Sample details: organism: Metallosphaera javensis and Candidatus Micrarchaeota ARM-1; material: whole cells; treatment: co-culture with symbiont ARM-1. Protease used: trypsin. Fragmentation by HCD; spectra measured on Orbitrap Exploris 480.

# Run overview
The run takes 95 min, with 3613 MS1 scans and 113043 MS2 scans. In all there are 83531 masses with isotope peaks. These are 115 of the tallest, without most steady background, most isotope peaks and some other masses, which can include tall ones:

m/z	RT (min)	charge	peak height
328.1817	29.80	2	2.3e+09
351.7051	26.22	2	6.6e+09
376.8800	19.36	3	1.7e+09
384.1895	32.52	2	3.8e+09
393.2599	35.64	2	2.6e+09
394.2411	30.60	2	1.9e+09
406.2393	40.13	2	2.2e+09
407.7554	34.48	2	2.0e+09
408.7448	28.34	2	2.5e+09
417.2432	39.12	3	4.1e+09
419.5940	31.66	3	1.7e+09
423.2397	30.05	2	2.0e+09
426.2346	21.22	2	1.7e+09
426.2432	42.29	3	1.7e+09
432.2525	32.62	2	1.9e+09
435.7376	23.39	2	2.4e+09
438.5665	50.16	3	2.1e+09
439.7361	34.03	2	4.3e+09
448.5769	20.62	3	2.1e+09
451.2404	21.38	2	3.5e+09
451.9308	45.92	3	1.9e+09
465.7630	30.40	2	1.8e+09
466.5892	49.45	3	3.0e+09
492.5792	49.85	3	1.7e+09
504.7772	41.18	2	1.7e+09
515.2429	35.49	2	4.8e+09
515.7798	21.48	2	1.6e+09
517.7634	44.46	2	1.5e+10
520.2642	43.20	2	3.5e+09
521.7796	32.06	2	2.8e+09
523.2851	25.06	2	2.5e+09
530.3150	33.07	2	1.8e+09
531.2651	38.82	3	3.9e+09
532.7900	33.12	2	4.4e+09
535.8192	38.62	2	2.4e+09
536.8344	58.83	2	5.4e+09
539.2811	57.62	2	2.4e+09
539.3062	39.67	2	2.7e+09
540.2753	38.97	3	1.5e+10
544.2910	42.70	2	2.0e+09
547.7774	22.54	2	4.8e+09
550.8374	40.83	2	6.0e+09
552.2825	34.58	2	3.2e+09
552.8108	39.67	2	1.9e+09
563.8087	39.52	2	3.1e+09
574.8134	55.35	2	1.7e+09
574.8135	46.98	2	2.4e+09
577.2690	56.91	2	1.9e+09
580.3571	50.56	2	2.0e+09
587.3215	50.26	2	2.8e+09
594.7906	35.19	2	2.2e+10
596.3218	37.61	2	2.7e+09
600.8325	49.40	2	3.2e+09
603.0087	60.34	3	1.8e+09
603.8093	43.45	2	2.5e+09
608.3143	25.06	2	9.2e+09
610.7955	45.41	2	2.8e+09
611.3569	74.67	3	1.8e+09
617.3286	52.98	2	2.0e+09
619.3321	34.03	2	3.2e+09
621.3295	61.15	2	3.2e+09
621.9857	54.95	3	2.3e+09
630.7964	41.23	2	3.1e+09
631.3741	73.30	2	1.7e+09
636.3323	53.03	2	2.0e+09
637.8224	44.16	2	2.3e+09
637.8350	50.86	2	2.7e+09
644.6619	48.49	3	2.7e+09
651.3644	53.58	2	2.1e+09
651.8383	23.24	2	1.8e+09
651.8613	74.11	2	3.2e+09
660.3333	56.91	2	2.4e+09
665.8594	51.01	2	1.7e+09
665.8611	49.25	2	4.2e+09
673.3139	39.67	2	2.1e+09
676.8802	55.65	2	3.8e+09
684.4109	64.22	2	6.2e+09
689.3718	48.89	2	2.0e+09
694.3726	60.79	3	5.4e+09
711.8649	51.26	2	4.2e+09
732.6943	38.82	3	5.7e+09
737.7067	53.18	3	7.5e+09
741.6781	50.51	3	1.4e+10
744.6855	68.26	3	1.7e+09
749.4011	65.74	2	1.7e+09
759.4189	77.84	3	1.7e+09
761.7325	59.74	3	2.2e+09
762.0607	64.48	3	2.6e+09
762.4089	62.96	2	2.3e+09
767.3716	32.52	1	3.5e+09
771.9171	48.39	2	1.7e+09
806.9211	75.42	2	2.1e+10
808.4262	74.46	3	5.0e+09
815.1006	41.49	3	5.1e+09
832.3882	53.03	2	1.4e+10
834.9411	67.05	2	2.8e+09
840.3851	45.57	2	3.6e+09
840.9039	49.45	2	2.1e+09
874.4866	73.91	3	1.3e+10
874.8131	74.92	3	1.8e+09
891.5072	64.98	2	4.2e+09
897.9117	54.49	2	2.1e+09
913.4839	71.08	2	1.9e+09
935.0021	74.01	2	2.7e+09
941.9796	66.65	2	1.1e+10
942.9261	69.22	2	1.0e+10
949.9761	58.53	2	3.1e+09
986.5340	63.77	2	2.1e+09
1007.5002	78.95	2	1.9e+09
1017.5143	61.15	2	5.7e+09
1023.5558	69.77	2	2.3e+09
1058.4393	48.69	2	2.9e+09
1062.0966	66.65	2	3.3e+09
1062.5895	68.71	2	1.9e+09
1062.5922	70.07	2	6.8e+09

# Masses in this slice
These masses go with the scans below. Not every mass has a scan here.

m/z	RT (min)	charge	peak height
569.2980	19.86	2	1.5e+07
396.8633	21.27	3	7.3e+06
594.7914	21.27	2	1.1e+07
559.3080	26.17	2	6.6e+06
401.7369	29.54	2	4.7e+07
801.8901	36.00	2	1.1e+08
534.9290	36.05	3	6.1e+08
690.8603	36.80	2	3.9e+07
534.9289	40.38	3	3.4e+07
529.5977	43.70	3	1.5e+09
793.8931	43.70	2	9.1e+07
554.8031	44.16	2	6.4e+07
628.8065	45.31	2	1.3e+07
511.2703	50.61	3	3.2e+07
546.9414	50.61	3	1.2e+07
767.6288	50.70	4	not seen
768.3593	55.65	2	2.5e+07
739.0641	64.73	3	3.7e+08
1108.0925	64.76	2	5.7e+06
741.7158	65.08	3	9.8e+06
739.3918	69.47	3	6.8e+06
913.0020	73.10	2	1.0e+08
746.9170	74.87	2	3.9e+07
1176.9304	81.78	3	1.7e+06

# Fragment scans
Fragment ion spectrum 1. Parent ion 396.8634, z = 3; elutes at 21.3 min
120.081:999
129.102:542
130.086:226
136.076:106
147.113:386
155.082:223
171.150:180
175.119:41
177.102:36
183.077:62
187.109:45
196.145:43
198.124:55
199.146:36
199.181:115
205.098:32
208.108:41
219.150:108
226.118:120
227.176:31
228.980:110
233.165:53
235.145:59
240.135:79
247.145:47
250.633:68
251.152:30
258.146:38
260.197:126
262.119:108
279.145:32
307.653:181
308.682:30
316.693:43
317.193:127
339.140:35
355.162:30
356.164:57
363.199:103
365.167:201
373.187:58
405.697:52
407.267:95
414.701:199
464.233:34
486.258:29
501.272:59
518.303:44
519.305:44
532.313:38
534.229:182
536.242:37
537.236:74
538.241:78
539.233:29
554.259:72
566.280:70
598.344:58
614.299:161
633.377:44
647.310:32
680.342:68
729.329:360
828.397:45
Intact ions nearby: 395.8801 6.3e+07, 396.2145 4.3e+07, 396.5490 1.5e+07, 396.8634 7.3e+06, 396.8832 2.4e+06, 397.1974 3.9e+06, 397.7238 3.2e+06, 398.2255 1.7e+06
Labelled peaks: 175.12 is y1 +R, 363.20 is y3 +ST, 250.63 is y4++ +H, 279.15 is y5++ +G, 614.30 is y6 +G, 307.65 is y6++, 729.33 is y7 +D, 365.17 is y7++, 828.40 is y8 +V, 414.70 is y8++, 464.23 is y9++ +V, 566.28 is y11++ +GF, 262.12 is b3 +GGF, 356.16 is y7-H2O++, 405.70 is y8-H2O++, 339.14 is int(GGHS), 120.08 is Imm-F
Possible identities:
1) GGFVVDGGHSTR, probability 0.99

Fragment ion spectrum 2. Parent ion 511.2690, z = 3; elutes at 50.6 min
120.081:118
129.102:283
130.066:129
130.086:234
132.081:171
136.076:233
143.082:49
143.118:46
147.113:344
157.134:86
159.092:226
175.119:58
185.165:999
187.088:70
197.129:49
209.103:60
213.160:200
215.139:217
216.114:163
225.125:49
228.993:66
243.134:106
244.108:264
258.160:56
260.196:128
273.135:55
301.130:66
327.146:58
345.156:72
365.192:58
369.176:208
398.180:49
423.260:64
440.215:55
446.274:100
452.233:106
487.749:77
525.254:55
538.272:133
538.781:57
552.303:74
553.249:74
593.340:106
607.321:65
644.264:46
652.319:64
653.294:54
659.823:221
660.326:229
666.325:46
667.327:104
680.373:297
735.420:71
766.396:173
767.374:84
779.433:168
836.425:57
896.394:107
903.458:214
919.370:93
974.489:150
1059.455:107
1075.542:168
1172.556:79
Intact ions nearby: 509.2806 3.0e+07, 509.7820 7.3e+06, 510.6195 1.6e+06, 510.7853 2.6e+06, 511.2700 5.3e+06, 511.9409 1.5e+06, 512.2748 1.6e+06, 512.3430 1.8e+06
Labelled peaks: 147.11 is y1 +K, 260.20 is y2 +L, 423.26 is y3 +Y, 552.30 is y4 +E, 667.33 is y5 +D, 766.40 is y6 +V, 903.46 is y7 +H, 452.23 is y7++, 974.49 is y8 +A, 487.75 is y8++, 1075.54 is y9 +T, 538.27 is y9++, 659.82 is y11++ +GW, 440.22 is y11+++, 213.16 is b2 +VI, 129.10 is y1-H2O, 130.09 is y1-NH3, 185.17 is a2, 209.10 is int(AH), 216.11 is int(GW-CO), 244.11 is int(GW), 327.15 is int(GWT-H2O), 345.16 is int(GWT), 136.08 is Imm-Y, 159.09 is Imm-W, 660.33 is y11++ M+1
Possible identities:
1) VIGWTAHVDEYLK at M+1, probability 0.99

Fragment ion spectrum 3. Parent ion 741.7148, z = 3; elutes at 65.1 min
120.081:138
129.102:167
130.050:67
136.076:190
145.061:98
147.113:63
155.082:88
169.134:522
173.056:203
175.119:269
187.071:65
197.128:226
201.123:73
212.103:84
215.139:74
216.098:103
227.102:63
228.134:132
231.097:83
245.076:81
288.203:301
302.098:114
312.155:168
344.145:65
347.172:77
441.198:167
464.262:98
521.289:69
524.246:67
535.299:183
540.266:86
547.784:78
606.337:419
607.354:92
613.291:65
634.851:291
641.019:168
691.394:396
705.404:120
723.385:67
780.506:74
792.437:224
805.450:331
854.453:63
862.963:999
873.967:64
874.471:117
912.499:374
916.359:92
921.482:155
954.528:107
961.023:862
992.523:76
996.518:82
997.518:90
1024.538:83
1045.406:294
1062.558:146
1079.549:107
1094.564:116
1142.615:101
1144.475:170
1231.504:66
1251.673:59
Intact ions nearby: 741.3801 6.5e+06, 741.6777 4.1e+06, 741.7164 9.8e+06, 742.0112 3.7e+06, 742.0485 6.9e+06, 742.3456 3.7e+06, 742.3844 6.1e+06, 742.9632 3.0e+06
Labelled peaks: 175.12 is y1 +R, 288.20 is y2 +I, 521.29 is y8++, 606.34 is y10++ +AV, 634.85 is y11++ +G, 691.39 is y12++ +I, 805.45 is y14++ +EV, 862.96 is y15++ +D, 912.50 is y16++ +V, 961.02 is y17++ +P, 641.02 is y17+++, 173.06 is b2 +N[Deamidated]G, 302.10 is b3 +E, 1024.54 is y8-NH3, 1251.67 is y11-NH3, 854.45 is y15-NH3++, 145.06 is a2, 169.13 is int(PV-CO), 187.07 is int(GE), 197.13 is int(PV), 227.10 is int(EP), 228.13 is int(GAV), 245.08 is int(DE), 312.16 is int(PVD), 344.15 is int(VDE), 441.20 is int(EPVD), 540.27 is int(PVDEV)
Possible identities:
1) N[Deamidated]GEPVDEVIGAVPREELEIR at M+1, probability 0.90

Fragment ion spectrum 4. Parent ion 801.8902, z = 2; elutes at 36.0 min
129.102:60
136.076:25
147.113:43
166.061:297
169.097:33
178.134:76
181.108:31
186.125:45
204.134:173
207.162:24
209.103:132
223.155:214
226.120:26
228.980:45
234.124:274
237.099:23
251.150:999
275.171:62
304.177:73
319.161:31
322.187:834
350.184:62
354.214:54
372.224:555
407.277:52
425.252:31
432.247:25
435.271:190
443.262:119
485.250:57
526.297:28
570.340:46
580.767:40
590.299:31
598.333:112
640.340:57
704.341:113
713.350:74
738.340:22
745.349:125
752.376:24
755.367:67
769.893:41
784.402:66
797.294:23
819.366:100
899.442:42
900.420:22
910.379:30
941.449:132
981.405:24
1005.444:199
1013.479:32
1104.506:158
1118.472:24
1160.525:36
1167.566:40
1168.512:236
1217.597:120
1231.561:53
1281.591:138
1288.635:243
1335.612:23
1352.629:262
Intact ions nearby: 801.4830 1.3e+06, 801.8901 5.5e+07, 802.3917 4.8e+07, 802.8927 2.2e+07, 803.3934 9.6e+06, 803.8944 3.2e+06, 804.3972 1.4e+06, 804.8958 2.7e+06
Labelled peaks: 147.11 is y1 +K, 204.13 is y2 +G, 275.17 is y3 +A, 372.22 is y4 +P, 443.26 is y5 +A, 590.30 is y6 +M[Oxidation], 704.34 is y7 +N, 819.37 is y8 +D, 1005.44 is y9 +W, 1168.51 is y10 +Y, 1281.59 is y11 +L, 1352.63 is y12 +A, 745.35 is y13++ +H, 251.15 is b2 +LH, 322.19 is b3 +A, 435.27 is b4 +L, 598.33 is b5 +Y, 899.44 is b7 +WD, 1013.48 is b8 +N, 1160.53 is b9 +M[Oxidation], 580.77 is b9++, 1231.56 is b10 +A, 129.10 is y1-H2O, 186.13 is y2-H2O, 354.21 is y4-H2O, 526.30 is y6-CH4SO, 640.34 is y7-CH4SO, 755.37 is y8-CH4SO, 941.45 is y9-CH4SO, 1104.51 is y10-CH4SO, 1217.60 is y11-CH4SO, 1288.64 is y12-CH4SO, 1335.61 is y12-NH3, 713.35 is y13-CH4SO++, 304.18 is b3-H2O, 223.16 is a2, 407.28 is a4, 570.34 is a5, 769.89 is prec-CH4SO++, 169.10 is int(AP), 181.11 is int(HA-CO), 209.10 is int(HA), 226.12 is int(PAG), 485.25 is int(HALY), 136.08 is Imm-Y
Possible identities:
1) LHALYWDNM[Oxidation]APAGK, probability 0.99

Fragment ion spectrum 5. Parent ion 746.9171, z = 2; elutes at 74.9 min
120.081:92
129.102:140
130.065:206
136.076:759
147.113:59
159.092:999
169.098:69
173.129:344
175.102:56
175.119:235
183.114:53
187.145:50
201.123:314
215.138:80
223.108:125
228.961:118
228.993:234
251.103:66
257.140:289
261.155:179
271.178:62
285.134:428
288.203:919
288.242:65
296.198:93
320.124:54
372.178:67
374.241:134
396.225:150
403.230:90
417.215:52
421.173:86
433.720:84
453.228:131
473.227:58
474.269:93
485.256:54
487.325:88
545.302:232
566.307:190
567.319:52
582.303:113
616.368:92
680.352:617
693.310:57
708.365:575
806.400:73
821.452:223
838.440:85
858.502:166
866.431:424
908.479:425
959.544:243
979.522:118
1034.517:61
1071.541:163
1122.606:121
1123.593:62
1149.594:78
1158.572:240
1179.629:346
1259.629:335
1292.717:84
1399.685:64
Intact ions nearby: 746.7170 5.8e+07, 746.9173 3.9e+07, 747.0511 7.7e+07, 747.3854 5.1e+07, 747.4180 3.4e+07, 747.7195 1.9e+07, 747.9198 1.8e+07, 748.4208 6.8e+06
Labelled peaks: 147.11 is y1 +K, 261.16 is y2 +N, 374.24 is y3 +L, 487.33 is y4 +I, 616.37 is y5 +E, 858.50 is y7 +LE, 959.54 is y8 +T, 1122.61 is y9 +Y, 1179.63 is y10 +G, 1292.72 is y11 +L, 201.12 is b2 +LS, 129.10 is y1-H2O, 183.11 is b2-H2O, 296.20 is b3-H2O, 173.13 is a2, 372.18 is int(LEE), 473.23 is int(TLEE), 136.08 is Imm-Y
Possible identities:
1) LSLGYTLEEILNK, probability 0.99

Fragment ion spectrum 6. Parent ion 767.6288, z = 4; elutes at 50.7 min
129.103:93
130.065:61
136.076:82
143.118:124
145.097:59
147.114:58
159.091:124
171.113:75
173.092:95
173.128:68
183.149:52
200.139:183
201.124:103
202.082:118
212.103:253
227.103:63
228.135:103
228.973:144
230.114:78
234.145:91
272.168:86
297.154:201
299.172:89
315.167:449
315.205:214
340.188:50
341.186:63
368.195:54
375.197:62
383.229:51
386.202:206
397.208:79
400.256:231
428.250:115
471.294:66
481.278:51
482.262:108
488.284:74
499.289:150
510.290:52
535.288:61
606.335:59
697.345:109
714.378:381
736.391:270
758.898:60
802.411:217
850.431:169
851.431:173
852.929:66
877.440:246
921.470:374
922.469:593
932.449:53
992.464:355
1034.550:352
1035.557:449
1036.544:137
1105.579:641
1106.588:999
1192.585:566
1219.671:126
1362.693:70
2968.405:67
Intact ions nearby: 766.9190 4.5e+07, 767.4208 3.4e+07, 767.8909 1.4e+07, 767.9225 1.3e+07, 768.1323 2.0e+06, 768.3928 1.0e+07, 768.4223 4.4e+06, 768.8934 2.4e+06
Labelled peaks: -
Possible identities: none found

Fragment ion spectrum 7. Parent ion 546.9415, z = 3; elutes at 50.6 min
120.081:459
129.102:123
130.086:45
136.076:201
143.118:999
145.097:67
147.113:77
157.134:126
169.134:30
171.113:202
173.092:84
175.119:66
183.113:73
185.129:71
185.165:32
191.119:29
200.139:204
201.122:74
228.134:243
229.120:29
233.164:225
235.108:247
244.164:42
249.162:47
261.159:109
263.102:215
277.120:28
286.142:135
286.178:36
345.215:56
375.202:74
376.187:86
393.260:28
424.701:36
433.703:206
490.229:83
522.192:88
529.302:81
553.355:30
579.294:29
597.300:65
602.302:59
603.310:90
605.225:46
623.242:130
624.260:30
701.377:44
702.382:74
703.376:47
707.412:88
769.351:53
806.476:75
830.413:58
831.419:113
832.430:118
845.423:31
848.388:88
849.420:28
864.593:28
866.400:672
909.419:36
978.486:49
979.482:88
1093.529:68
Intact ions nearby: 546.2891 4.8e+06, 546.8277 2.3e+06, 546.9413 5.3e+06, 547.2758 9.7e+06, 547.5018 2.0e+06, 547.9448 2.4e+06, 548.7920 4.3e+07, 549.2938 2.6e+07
Labelled peaks: 147.11 is y1 +K, 244.16 is y2 +P, 345.22 is y3 +T, 597.30 is y5 +HD, 769.35 is y7 +GD, 866.40 is y8 +P, 433.70 is y8++, 979.48 is y9 +I, 1093.53 is y10 +N, 171.11 is b2 +GI, 286.14 is b3 +D, 129.10 is y1-H2O, 130.09 is y1-NH3, 579.29 is y5-H2O, 848.39 is y8-H2O, 424.70 is y8-H2O++, 143.12 is a2, 200.14 is int(IN-CO), 201.12 is int(ID-CO), 228.13 is int(IN), 229.12 is int(ID), 233.16 is int(FI-CO), 235.11 is int(DF-CO), 261.16 is int(FI), 263.10 is int(DF), 375.20 is int(FIN), 376.19 is int(IDF), 490.23 is int(DFIN), 522.19 is int(PGDHD), 623.24 is int(PGDHDT), 120.08 is Imm-F
Possible identities:
1) GIDFINIPGDHDTPK, probability 0.99

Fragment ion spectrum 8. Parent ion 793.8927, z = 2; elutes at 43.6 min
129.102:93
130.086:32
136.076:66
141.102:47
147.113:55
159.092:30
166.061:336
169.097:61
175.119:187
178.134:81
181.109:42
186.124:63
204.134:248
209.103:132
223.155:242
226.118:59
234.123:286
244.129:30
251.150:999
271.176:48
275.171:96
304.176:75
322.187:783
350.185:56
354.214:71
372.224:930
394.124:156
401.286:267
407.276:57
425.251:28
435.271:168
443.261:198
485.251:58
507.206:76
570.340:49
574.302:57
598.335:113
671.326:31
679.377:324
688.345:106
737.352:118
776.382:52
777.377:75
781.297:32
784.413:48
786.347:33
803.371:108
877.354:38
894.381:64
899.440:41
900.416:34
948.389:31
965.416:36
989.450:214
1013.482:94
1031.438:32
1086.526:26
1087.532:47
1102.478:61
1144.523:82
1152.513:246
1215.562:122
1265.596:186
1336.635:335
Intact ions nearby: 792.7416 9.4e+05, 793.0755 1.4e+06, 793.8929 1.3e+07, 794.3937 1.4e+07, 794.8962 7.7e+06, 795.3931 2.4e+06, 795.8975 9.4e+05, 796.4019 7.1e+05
Relative to scan 4, this peptide measures about 16.00 Da lighter. The peaks in common include scan 4's b5, b7, b8, y1, y2, y3, y4 and y5. Moved by the same mass: scan 4's b9 to 1144.52, b10 to 1215.56, y6 to 574.30, y7 to 688.35, y8 to 803.37.
Labelled peaks: 147.11 is y1 +K, 204.13 is y2 +G, 275.17 is y3 +A, 372.22 is y4 +P, 443.26 is y5 +A, 574.30 is y6 +M, 688.35 is y7 +N, 803.37 is y8 +D, 989.45 is y9 +W, 1152.51 is y10 +Y, 1265.60 is y11 +L, 1336.64 is y12 +A, 737.35 is y13++ +H, 251.15 is b2 +LH, 322.19 is b3 +A, 435.27 is b4 +L, 598.34 is b5 +Y, 784.41 is b6 +W, 899.44 is b7 +D, 1013.48 is b8 +N, 1144.52 is b9 +M, 1215.56 is b10 +A, 129.10 is y1-H2O, 130.09 is y1-NH3, 186.12 is y2-H2O, 354.21 is y4-H2O, 786.35 is y8-NH3, 304.18 is b3-H2O, 223.16 is a2, 407.28 is a4, 570.34 is a5, 141.10 is int(AP-CO), 169.10 is int(AP), 181.11 is int(HA-CO), 209.10 is int(HA), 226.12 is int(PAG), 485.25 is int(HALY), 136.08 is Imm-Y, 159.09 is Imm-W
Possible identities:
1) LHALYWDNMAPAGK, probability 0.99

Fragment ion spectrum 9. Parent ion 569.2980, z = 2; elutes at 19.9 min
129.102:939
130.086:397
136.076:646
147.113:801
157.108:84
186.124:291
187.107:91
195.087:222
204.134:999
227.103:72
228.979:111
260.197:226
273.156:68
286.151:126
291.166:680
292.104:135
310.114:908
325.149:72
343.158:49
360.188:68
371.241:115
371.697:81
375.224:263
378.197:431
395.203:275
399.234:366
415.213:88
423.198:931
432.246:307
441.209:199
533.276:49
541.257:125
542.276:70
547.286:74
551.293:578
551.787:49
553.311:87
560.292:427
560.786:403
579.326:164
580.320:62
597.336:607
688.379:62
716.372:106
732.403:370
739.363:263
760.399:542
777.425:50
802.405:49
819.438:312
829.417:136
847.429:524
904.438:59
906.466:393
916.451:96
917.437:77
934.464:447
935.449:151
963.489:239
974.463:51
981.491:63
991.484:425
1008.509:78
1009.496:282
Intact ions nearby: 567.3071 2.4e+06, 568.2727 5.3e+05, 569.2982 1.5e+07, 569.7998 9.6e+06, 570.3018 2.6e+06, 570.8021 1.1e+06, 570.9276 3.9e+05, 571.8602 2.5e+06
Labelled peaks: 147.11 is y1 +K, 204.13 is y2 +G, 291.17 is y3 +S, 378.20 is y4 +S, 541.26 is y5 +Y, 739.36 is y7 +PT, 981.49 is y9 +EL, 286.15 is b2 +RE, 399.23 is b3 +L, 597.34 is b5 +PT, 760.40 is b6 +Y, 847.43 is b7 +S, 934.46 is b8 +S, 991.48 is b9 +G, 129.10 is y1-H2O, 130.09 is y1-NH3, 186.12 is y2-H2O, 187.11 is y2-NH3, 273.16 is y3-H2O, 360.19 is y4-H2O, 579.33 is b5-H2O, 371.70 is b6-H2O++, 829.42 is b7-H2O, 415.21 is b7-H2O++, 916.45 is b8-H2O, 917.44 is b8-NH3, 974.46 is b9-NH3, 371.24 is a3, 732.40 is a6, 819.44 is a7, 906.47 is a8, 963.49 is a9, 560.29 is prec-H2O++, 560.79 is prec-NH3++, 136.08 is Imm-Y
Possible identities:
1) RELPTYSSGK, probability 0.99

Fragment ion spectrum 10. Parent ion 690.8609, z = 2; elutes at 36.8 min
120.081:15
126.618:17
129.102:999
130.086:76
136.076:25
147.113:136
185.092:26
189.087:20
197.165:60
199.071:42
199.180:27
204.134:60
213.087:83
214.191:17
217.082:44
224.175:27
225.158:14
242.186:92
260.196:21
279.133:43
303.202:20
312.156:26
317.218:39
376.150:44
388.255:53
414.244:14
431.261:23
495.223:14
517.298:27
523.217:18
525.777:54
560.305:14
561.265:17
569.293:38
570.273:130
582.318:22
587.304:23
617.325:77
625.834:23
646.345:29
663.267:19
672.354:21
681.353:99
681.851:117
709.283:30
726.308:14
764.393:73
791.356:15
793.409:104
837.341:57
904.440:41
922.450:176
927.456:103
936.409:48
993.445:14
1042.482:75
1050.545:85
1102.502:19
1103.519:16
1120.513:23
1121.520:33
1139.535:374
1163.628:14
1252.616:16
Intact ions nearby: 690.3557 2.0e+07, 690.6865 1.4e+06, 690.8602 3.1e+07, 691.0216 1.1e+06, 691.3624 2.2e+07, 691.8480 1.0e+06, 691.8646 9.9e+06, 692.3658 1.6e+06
Labelled peaks: 147.11 is y1 +K, 204.13 is y2 +G, 303.20 is y3 +V, 431.26 is y4 +Q, 560.31 is y5 +E, 927.46 is y8 +YFG, 1042.48 is y9 +D, 1139.54 is y10 +P, 570.27 is y10++, 1252.62 is y11 +I, 242.19 is b2 +KI, 617.33 is b5 +PDY, 764.39 is b6 +F, 129.10 is y1-H2O, 130.09 is y1-NH3, 1121.52 is y10-H2O, 561.27 is y10-H2O++, 224.18 is b2-H2O, 225.16 is b2-NH3, 214.19 is a2, 681.85 is prec-H2O++, 376.15 is int(PDY), 523.22 is int(PDYF), 709.28 is int(PDYFGE), 120.08 is Imm-F, 136.08 is Imm-Y
Possible identities:
1) KIPDYFGEQVGK, probability 0.99
Likely interfering peptide: ESLKEFEEAGIK [z=2] - 217.08 is b2, 260.20 is y2, 317.22 is y3, 388.26 is y4, 517.30 is y5, 587.30 is b5, 793.41 is y7, 922.45 is y8, 1050.55 is y9, 1120.51 is b10, 1163.63 is y10

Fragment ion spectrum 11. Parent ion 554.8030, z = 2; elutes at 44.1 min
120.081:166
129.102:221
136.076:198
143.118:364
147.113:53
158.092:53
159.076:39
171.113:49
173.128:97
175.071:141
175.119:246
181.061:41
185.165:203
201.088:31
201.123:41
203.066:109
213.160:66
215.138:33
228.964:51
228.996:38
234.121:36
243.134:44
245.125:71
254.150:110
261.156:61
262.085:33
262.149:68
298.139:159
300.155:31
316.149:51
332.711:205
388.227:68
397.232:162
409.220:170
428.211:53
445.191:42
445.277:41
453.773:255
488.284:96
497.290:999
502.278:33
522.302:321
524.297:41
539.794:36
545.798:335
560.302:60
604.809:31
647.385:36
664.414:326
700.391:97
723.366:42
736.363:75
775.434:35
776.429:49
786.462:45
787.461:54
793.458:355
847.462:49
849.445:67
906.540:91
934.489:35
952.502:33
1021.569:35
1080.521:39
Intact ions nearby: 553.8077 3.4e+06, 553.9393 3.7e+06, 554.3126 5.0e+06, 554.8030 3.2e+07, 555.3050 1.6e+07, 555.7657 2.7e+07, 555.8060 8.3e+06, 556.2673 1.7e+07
Labelled peaks: 175.12 is y1 +R, 262.15 is y2 +S, 409.22 is y3 +F, 522.30 is y4 +L, 664.41 is y5 +K[Methyl], 332.71 is y5++, 793.46 is y6 +E, 397.23 is y6++, 906.54 is y7 +L, 453.77 is y7++, 497.29 is y8++ +S, 203.07 is b2 +DS, 316.15 is b3 +L, 445.19 is b4 +E, 700.39 is b6 +K[Methyl]L, 847.46 is b7 +F, 934.49 is b8 +S, 158.09 is y1-NH3, 245.13 is y2-NH3, 647.39 is y5-NH3, 776.43 is y6-NH3, 388.23 is y6-H2O++, 488.28 is y8-H2O++, 298.14 is b3-H2O, 175.07 is a2, 545.80 is prec-H2O++, 173.13 is int(SL-CO), 201.12 is int(SL), 215.14 is int(LE-CO), 243.13 is int(LE), 120.08 is Imm-F
Possible identities:
1) DSLEK[Methyl]LFSR, probability 0.90

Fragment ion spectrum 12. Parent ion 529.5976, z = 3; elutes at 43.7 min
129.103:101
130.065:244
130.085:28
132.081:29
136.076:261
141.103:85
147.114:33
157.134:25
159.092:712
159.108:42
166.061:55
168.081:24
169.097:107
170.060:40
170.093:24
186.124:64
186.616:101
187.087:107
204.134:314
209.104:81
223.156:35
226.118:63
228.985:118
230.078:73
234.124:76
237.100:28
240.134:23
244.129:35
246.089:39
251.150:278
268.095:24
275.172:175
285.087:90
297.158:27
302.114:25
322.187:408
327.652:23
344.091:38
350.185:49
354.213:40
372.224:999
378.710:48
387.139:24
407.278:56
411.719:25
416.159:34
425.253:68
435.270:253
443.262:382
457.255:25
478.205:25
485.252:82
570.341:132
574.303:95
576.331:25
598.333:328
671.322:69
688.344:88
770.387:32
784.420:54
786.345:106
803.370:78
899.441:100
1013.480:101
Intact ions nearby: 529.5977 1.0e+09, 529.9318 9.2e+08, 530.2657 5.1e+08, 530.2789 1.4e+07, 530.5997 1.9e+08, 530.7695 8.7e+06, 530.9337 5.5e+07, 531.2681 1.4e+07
Same neutral mass as scan 8, at another charge and at about the same time. Recurring here: that scan's y1, y2, y3, y4, y5, y6, y7 and y8.
Labelled peaks: 147.11 is y1 +K, 204.13 is y2 +G, 275.17 is y3 +A, 372.22 is y4 +P, 186.62 is y4++, 443.26 is y5 +A, 574.30 is y6 +M, 688.34 is y7 +N, 803.37 is y8 +D, 251.15 is b2 +LH, 322.19 is b3 +A, 435.27 is b4 +L, 598.33 is b5 +Y, 784.42 is b6 +W, 899.44 is b7 +D, 1013.48 is b8 +N, 129.10 is y1-H2O, 130.09 is y1-NH3, 186.12 is y2-H2O, 354.21 is y4-H2O, 671.32 is y7-NH3, 786.35 is y8-NH3, 223.16 is a2, 407.28 is a4, 570.34 is a5, 141.10 is int(AP-CO), 169.10 is int(AP), 209.10 is int(HA), 226.12 is int(PAG), 230.08 is int(DN), 240.13 is int(APA), 246.09 is int(NM), 297.16 is int(APAG), 302.11 is int(WD), 416.16 is int(WDN), 485.25 is int(HALY), 136.08 is Imm-Y, 159.09 is Imm-W
Possible identities:
1) LHALYWDNMAPAGK, probability 0.99

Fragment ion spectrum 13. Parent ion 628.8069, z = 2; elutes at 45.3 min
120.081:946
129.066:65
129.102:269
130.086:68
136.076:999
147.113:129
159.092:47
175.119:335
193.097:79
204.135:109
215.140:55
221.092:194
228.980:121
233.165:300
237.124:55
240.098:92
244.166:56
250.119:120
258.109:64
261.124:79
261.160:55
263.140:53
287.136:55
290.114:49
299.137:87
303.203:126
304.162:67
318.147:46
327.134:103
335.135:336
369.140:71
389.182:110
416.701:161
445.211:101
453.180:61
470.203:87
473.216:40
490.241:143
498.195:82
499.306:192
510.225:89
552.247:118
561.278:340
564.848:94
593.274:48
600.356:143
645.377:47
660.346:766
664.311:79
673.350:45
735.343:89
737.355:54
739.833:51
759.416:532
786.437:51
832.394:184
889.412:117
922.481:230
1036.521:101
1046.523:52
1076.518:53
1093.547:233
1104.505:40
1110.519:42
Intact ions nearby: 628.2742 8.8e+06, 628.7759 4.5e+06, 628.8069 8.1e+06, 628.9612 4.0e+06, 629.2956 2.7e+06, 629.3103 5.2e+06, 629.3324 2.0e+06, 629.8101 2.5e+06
Labelled peaks: 175.12 is y1 +R, 304.16 is y2 +E, 490.24 is y3 +W, 561.28 is y4 +A, 660.35 is y5 +V, 759.42 is y6 +V, 922.48 is y7 +Y, 1036.52 is y8 +N, 1093.55 is y9 +G, 221.09 is b2 +YG, 335.14 is b3 +N, 498.20 is b4 +Y, 287.14 is y2-NH3, 473.22 is y3-NH3, 1076.52 is y9-NH3, 193.10 is a2, 470.20 is a4, 263.14 is int(YV), 136.08 is Imm-Y, 159.09 is Imm-W
Possible identities:
1) YGNYVVAWER, probability 0.99

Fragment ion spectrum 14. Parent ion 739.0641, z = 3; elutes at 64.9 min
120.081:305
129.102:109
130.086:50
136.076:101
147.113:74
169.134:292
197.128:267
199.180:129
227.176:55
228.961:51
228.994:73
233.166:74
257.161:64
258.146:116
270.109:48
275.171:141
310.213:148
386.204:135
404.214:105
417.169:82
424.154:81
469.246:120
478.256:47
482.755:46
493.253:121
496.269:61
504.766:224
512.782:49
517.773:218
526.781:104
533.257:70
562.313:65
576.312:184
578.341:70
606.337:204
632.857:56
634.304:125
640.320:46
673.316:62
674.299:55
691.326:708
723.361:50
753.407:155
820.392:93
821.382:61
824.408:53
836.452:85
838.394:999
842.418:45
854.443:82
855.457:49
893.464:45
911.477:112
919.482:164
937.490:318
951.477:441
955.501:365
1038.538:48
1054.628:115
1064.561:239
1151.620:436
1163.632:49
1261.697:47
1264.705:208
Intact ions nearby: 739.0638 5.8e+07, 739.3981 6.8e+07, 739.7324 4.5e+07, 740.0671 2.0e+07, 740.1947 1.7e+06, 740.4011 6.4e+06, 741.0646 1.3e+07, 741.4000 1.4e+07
Labelled peaks: 147.11 is y1 +K, 275.17 is y2 +Q, 404.21 is y3 +E, 533.26 is y4 +E, 634.30 is y5 +T, 691.33 is y6 +G, 838.39 is y7 +F, 951.48 is y8 +I, 1064.56 is y9 +L, 1163.63 is y10 +V, 493.25 is b5, 606.34 is b6 +L, 753.41 is b7 +F, 854.44 is b8 +T, 955.50 is b9 +T, 478.26 is b9++, 526.78 is b10++ +P, 1151.62 is b11 +V, 576.31 is b11++, 1264.71 is b12 +L, 632.86 is b12++, 129.10 is y1-H2O, 130.09 is y1-NH3, 257.16 is y2-H2O, 258.15 is y2-NH3, 386.20 is y3-H2O, 673.32 is y6-H2O, 674.30 is y6-NH3, 820.39 is y7-H2O, 937.49 is b9-H2O, 469.25 is b9-H2O++, 517.77 is b10-H2O++, 578.34 is a6, 169.13 is int(PV-CO), 197.13 is int(PV), 199.18 is int(LI-CO), 227.18 is int(LI), 310.21 is int(PVL), 120.08 is Imm-F
Possible identities:
1) IGANHLFTTPVLIFGTEEQK, probability 0.99

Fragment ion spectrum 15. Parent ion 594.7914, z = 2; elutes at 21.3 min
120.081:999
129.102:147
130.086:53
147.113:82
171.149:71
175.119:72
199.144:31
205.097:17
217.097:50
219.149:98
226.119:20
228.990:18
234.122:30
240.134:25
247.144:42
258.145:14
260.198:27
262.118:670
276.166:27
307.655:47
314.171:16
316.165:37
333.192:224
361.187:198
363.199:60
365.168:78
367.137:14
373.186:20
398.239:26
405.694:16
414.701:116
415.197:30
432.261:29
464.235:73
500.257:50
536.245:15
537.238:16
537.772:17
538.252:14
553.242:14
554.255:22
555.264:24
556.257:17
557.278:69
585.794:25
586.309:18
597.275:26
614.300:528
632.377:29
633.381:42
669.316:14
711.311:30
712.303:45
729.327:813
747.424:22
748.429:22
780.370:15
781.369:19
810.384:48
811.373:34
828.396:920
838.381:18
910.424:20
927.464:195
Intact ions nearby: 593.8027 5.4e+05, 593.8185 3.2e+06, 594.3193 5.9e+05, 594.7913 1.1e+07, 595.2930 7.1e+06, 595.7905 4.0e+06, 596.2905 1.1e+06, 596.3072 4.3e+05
Same neutral mass as scan 1, at another charge and at about the same time. The peaks in common include scan 1's y3, y6, y6++, y7, y7++, y8, y8++ and y9++.
Labelled peaks: 175.12 is y1 +R, 276.17 is y2 +T, 363.20 is y3 +S, 500.26 is y4 +H, 557.28 is y5 +G, 614.30 is y6 +G, 307.66 is y6++, 729.33 is y7 +D, 365.17 is y7++, 828.40 is y8 +V, 414.70 is y8++, 927.46 is y9 +V, 464.24 is y9++, 537.77 is y10++ +F, 262.12 is b3 +GGF, 361.19 is b4 +V, 597.28 is y6-NH3, 711.31 is y7-H2O, 712.30 is y7-NH3, 810.38 is y8-H2O, 811.37 is y8-NH3, 405.69 is y8-H2O++, 234.12 is a3, 333.19 is a4, 171.15 is int(VV-CO), 199.14 is int(VV), 205.10 is int(GF), 219.15 is int(FV-CO), 247.14 is int(FV), 314.17 is int(VVD), 367.14 is int(DGGH), 120.08 is Imm-F
Possible identities:
1) GGFVVDGGHSTR, probability 0.99

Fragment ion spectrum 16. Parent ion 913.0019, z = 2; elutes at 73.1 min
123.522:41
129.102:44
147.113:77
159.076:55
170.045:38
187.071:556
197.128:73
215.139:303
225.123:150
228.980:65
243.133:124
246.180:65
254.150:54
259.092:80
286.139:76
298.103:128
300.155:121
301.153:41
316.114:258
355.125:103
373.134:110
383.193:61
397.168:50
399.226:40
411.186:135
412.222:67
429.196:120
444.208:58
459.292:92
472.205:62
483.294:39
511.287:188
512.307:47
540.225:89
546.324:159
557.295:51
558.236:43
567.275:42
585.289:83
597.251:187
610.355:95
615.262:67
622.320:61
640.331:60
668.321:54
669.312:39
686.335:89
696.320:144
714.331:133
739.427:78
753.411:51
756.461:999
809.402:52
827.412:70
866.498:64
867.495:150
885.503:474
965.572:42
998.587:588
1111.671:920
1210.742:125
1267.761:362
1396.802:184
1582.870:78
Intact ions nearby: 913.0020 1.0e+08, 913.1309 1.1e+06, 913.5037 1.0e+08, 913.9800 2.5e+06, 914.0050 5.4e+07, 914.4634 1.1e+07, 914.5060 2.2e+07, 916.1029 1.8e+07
Labelled peaks: -
Possible identities: no peptide assigned

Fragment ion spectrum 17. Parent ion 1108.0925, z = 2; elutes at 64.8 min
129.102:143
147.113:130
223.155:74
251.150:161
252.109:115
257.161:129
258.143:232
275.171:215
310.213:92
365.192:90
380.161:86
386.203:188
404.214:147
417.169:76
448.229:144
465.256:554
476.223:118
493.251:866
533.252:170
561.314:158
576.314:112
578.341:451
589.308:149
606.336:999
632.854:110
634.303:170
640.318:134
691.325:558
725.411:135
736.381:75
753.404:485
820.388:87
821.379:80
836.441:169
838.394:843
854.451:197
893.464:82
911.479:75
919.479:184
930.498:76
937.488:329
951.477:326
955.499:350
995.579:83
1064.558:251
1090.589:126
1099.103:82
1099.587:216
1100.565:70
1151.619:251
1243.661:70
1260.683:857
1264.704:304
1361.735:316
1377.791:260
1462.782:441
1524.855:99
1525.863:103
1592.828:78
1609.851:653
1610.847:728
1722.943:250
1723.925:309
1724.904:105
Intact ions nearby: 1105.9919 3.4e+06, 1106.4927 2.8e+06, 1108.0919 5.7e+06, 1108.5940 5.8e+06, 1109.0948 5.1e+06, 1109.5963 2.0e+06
Same neutral mass as scan 14, at another charge and at about the same time. Recurring here: scan 14's y2, y3, y4, y5, y6, y7, y8 and y9.
Labelled peaks: 147.11 is y1 +K, 275.17 is y2 +Q, 404.21 is y3 +E, 533.25 is y4 +E, 634.30 is y5 +T, 691.33 is y6 +G, 838.39 is y7 +F, 951.48 is y8 +I, 1064.56 is y9 +L, 1260.68 is y11 +PV, 1361.74 is y12 +T, 1462.78 is y13 +T, 1609.85 is y14 +F, 1722.94 is y15 +L, 930.50 is y16++ +H, 493.25 is b5, 606.34 is b6 +L, 753.40 is b7 +F, 854.45 is b8 +T, 955.50 is b9 +T, 1151.62 is b11 +PV, 576.31 is b11++, 1264.70 is b12 +L, 632.85 is b12++, 1377.79 is b13 +I, 1524.86 is b14 +F, 129.10 is y1-H2O, 257.16 is y2-H2O, 258.14 is y2-NH3, 386.20 is y3-H2O, 820.39 is y7-H2O, 1243.66 is y11-NH3, 1592.83 is y14-NH3, 476.22 is b5-NH3, 589.31 is b6-NH3, 736.38 is b7-NH3, 836.44 is b8-H2O, 937.49 is b9-H2O, 465.26 is a5, 578.34 is a6, 725.41 is a7, 1099.59 is prec-NH3++, 223.16 is int(HL-CO), 251.15 is int(HL), 252.11 is int(NH), 310.21 is int(PVL), 365.19 is int(NHL), 1525.86 is b14 M+1, 1610.85 is y14 M+1
Possible identities:
1) IGANHLFTTPVLIFGTEEQK, probability 0.99

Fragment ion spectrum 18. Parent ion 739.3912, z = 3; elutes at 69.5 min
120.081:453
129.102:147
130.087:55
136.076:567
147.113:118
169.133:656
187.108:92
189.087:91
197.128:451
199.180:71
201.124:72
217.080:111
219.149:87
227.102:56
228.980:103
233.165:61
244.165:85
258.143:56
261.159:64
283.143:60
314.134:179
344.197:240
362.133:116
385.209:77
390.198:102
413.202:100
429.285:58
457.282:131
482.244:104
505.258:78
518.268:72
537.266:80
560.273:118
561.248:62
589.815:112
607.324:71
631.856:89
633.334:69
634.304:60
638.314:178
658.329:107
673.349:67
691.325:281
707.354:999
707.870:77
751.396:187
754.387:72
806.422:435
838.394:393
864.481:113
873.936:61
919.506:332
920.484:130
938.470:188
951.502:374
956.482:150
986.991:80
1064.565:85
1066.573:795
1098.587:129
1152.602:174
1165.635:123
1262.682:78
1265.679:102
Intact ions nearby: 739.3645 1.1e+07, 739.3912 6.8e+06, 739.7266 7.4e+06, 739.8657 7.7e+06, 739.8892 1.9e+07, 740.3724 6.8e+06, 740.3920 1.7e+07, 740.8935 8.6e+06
Relative to scan 14, the neutral mass is about 0.98 Da heavier. The peaks in common include scan 14's y1, y5, y6, y7 and y9. Moved by the same mass: that scan's b6 to 607.32, b7 to 754.39, b9 to 956.48, b11 to 1152.60, b12 to 1265.68.
Labelled peaks: 147.11 is y1 +K, 634.30 is y5, 691.33 is y6 +G, 838.39 is y7 +F, 1064.57 is y9 +LI, 607.32 is b6, 754.39 is b7 +F, 956.48 is b9 +TT, 1152.60 is b11 +PV, 1265.68 is b12 +L, 129.10 is y1-H2O, 130.09 is y1-NH3, 258.14 is y2-NH3, 938.47 is b9-H2O, 518.27 is b10-H2O++, 120.08 is Imm-F
Possible identities:
1) IGAN[Deamidated]HLFTTPVLIFGTEEQK, probability 0.80
2) another sequence or form, probability 0.20

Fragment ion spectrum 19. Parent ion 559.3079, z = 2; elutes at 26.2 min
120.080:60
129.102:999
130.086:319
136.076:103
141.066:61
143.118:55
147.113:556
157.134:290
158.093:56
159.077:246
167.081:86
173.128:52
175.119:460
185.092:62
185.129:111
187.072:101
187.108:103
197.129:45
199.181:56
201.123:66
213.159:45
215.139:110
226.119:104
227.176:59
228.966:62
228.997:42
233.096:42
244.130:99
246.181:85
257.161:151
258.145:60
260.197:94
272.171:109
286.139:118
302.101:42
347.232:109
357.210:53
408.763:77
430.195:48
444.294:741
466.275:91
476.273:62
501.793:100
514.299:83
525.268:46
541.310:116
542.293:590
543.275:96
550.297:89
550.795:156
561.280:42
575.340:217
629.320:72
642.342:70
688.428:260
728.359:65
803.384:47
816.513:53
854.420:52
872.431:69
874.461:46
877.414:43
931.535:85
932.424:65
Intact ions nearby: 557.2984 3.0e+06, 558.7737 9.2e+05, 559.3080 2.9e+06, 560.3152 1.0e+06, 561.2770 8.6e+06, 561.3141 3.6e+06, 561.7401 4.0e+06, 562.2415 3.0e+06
Labelled peaks: 147.11 is y1 +K, 246.18 is y2 +V, 347.23 is y3 +T, 476.27 is y4 +E, 575.34 is y5 +V, 688.43 is y6 +I, 816.51 is y7 +K, 408.76 is y7++, 931.54 is y8 +D, 466.28 is y8++, 501.79 is y9++ +A, 187.07 is b2 +DA, 302.10 is b3 +D, 430.20 is b4 +K, 543.28 is b5 +I, 642.34 is b6 +V, 872.43 is b8 +ET, 129.10 is y1-H2O, 130.09 is y1-NH3, 525.27 is b5-H2O, 854.42 is b8-H2O, 159.08 is a2, 550.30 is prec-H2O++, 550.80 is prec-NH3++, 357.21 is int(DKI)
Possible identities:
1) DADKIVETVK, probability 0.99

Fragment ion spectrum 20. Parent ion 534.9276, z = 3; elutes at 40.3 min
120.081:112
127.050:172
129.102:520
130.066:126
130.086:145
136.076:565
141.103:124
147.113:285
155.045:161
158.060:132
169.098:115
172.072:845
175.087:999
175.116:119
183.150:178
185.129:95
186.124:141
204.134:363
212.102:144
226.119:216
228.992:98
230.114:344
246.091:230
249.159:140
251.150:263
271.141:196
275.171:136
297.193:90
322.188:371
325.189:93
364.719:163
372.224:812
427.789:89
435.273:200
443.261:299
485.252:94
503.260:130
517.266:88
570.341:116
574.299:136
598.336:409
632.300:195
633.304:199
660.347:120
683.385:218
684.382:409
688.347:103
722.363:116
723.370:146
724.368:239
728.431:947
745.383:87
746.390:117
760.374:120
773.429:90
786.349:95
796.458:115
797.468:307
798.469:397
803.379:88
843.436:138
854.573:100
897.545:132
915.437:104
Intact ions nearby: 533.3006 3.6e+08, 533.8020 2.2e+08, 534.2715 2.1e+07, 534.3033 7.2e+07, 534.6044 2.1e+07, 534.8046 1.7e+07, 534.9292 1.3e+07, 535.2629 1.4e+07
The same neutral mass as scan 4, at another charge, but 4 min later. A modification may sit on another residue here, which would move the fragments between the two sites. The peaks in common include scan 4's b3, b4, b5, y1, y2, y3, y4 and y5.
Labelled peaks: 147.11 is y1 +K, 204.13 is y2 +G, 275.17 is y3 +A, 372.22 is y4 +P, 443.26 is y5 +A, 574.30 is y6 +M, 688.35 is y7 +N, 803.38 is y8 +D, 251.15 is b2 +LH, 322.19 is b3 +A, 435.27 is b4 +L, 598.34 is b5 +Y, 915.44 is b7 +W[Oxidation]D, 129.10 is y1-H2O, 130.09 is y1-NH3, 186.12 is y2-H2O, 786.35 is y8-NH3, 632.30 is y11-H2O++, 570.34 is a5, 226.12 is int(PAG), 485.25 is int(HALY), 136.08 is Imm-Y
Possible identities:
1) LHALYW[Oxidation]DNMAPAGK, probability 0.90

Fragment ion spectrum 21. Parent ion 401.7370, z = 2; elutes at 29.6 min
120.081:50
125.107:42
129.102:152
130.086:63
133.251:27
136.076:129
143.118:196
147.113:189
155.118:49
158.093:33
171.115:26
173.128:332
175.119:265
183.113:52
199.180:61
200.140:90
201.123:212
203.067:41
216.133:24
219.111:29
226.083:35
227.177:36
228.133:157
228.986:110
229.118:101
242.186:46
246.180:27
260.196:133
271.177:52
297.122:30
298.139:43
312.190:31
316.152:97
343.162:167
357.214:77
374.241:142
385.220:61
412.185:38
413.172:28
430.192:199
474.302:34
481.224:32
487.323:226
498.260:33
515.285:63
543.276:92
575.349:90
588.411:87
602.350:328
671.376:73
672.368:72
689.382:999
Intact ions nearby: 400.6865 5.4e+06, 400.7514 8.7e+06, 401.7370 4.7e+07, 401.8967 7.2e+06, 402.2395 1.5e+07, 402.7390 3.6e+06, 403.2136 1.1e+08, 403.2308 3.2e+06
Labelled peaks: 147.11 is y1 +K, 260.20 is y2 +L, 374.24 is y3 +N, 487.32 is y4 +L, 602.35 is y5 +D, 689.38 is y6 +S, 201.12 is b2 +LS, 316.15 is b3 +D, 543.28 is b5 +LN, 129.10 is y1-H2O, 130.09 is y1-NH3, 242.19 is y2-H2O, 357.21 is y3-NH3, 671.38 is y6-H2O, 183.11 is b2-H2O, 298.14 is b3-H2O, 173.13 is a2, 515.29 is a5, 200.14 is int(LN-CO), 203.07 is int(SD), 228.13 is int(LN), 229.12 is int(DL), 343.16 is int(DLN), 430.19 is int(SDLN)
Possible identities:
1) LSDLNLK, probability 0.95

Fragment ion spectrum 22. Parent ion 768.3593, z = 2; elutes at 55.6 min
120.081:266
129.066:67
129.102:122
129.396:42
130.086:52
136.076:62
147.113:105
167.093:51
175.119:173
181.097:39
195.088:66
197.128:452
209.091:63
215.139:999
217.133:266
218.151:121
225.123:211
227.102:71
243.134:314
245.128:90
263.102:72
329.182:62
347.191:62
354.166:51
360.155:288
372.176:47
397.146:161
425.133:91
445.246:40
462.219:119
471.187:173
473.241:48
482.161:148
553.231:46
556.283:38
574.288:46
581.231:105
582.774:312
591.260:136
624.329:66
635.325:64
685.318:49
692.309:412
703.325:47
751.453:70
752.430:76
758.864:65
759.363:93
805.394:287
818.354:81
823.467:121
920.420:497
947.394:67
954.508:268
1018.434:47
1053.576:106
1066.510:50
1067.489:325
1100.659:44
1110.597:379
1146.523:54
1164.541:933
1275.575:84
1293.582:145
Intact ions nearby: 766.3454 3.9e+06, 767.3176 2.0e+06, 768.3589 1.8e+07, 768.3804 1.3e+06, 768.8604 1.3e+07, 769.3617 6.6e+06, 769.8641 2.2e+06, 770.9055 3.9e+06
Labelled peaks: 147.11 is y1 +K, 218.15 is y2 +A, 347.19 is y3 +E, 462.22 is y4 +D, 692.31 is y6 +SE[Methyl], 805.39 is y7 +L, 920.42 is y8 +D, 1067.49 is y9 +F, 1164.54 is y10 +P, 582.77 is y10++, 1293.58 is y11 +E, 243.13 is b2 +EI, 372.18 is b3 +E, 129.10 is y1-H2O, 130.09 is y1-NH3, 329.18 is y3-H2O, 1146.52 is y10-H2O, 1275.58 is y11-H2O, 225.12 is b2-H2O, 354.17 is b3-H2O, 215.14 is a2, 209.09 is int(EP-H2O), 217.13 is int(PF-CO), 227.10 is int(EP), 245.13 is int(PF), 263.10 is int(FD), 360.16 is int(PFD), 473.24 is int(PFDL), 703.33 is int(PFDLSE[Methyl]), 120.08 is Imm-F
Possible identities:
1) EIEPFDLSE[Methyl]DEAK, probability 0.60
2) another sequence or form, probability 0.40

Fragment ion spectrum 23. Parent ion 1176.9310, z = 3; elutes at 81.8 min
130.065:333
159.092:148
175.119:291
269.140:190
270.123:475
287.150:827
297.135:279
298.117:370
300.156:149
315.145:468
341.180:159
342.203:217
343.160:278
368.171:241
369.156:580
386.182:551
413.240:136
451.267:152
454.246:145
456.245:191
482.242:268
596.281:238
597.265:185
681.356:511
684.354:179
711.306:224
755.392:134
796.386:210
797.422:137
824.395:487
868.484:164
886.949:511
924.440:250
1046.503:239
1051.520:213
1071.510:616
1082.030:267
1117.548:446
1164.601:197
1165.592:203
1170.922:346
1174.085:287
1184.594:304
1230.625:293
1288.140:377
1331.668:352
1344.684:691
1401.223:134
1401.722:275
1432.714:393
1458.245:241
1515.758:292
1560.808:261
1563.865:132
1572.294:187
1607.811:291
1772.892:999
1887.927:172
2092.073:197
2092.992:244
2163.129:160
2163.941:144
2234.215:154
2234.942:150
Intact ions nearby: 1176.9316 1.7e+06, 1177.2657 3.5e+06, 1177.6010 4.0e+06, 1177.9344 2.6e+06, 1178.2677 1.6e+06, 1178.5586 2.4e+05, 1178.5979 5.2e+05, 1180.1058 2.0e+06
Labelled peaks: 175.12 is y1 +R, 451.27 is y3 +YI, 681.36 is y5 +TE, 341.18 is y5++, 796.39 is y6 +D, 924.44 is y7 +Q, 1071.51 is y8 +F, 1184.59 is y9 +I, 1331.67 is y10 +F, 1432.71 is y11 +T, 1560.81 is y12 +K, 1772.89 is y14 +PD, 886.95 is y14++, 1887.93 is y15 +D, 1046.50 is y17++ +GF, 1082.03 is y18++ +A, 1117.55 is y19++ +A, 1174.09 is y20++ +I, 1230.63 is y21++ +I, 1288.14 is y22++ +D, 1344.68 is y23++ +L, 1401.22 is y24++ +I, 1458.25 is y25++ +N, 1515.76 is y26++ +D, 1572.29 is y27++ +L, 1607.81 is y28++ +A, 315.15 is b2 +QW, 386.18 is b3 +A, 297.14 is b2-H2O, 298.12 is b2-NH3, 368.17 is b3-H2O, 369.16 is b3-NH3, 482.24 is b4-NH3, 596.28 is b5-H2O, 597.27 is b5-NH3, 711.31 is b6-NH3, 824.40 is b7-NH3, 1051.52 is b9-H2O, 1164.60 is b10-H2O, 1165.59 is b10-NH3, 287.15 is a2, 1170.92 is prec-H2O+++, 300.16 is int(ALD), 342.20 is int(ILD), 343.16 is int(LDN), 413.24 is int(DIIA), 456.25 is int(LDNI), 159.09 is Imm-W, 1401.72 is y24++ M+1
Possible identities:
1) QWALDNILDIIAAGFDPDKTFIFQDTEYIR, probability 0.99

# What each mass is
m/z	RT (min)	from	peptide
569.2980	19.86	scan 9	RELPTYSSGK
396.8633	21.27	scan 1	GGFVVDGGHSTR
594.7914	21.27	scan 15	GGFVVDGGHSTR
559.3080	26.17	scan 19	DADKIVETVK
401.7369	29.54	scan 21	LSDLNLK
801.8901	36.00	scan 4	LHALYWDNM[Oxidation]APAGK
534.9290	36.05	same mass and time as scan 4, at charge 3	LHALYWDNM[Oxidation]APAGK
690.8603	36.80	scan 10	KIPDYFGEQVGK
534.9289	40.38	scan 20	LHALYW[Oxidation]DNMAPAGK
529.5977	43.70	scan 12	LHALYWDNMAPAGK
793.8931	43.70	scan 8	LHALYWDNMAPAGK
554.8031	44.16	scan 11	DSLEK[Methyl]LFSR
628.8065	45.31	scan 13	YGNYVVAWER
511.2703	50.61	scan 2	VIGWTAHVDEYLK at M+1
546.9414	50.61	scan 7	GIDFINIPGDHDTPK
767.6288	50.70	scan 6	unlabelled
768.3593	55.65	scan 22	EIEPFDLSE[Methyl]DEAK (uncertain)
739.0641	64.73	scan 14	IGANHLFTTPVLIFGTEEQK
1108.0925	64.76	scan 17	IGANHLFTTPVLIFGTEEQK
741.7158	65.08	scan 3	N[Deamidated]GEPVDEVIGAVPREELEIR at M+1
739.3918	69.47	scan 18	IGAN[Deamidated]HLFTTPVLIFGTEEQK (uncertain)
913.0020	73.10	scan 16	unlabelled
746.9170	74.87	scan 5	LSLGYTLEEILNK
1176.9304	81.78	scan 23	QWALDNILDIIAAGFDPDKTFIFQDTEYIR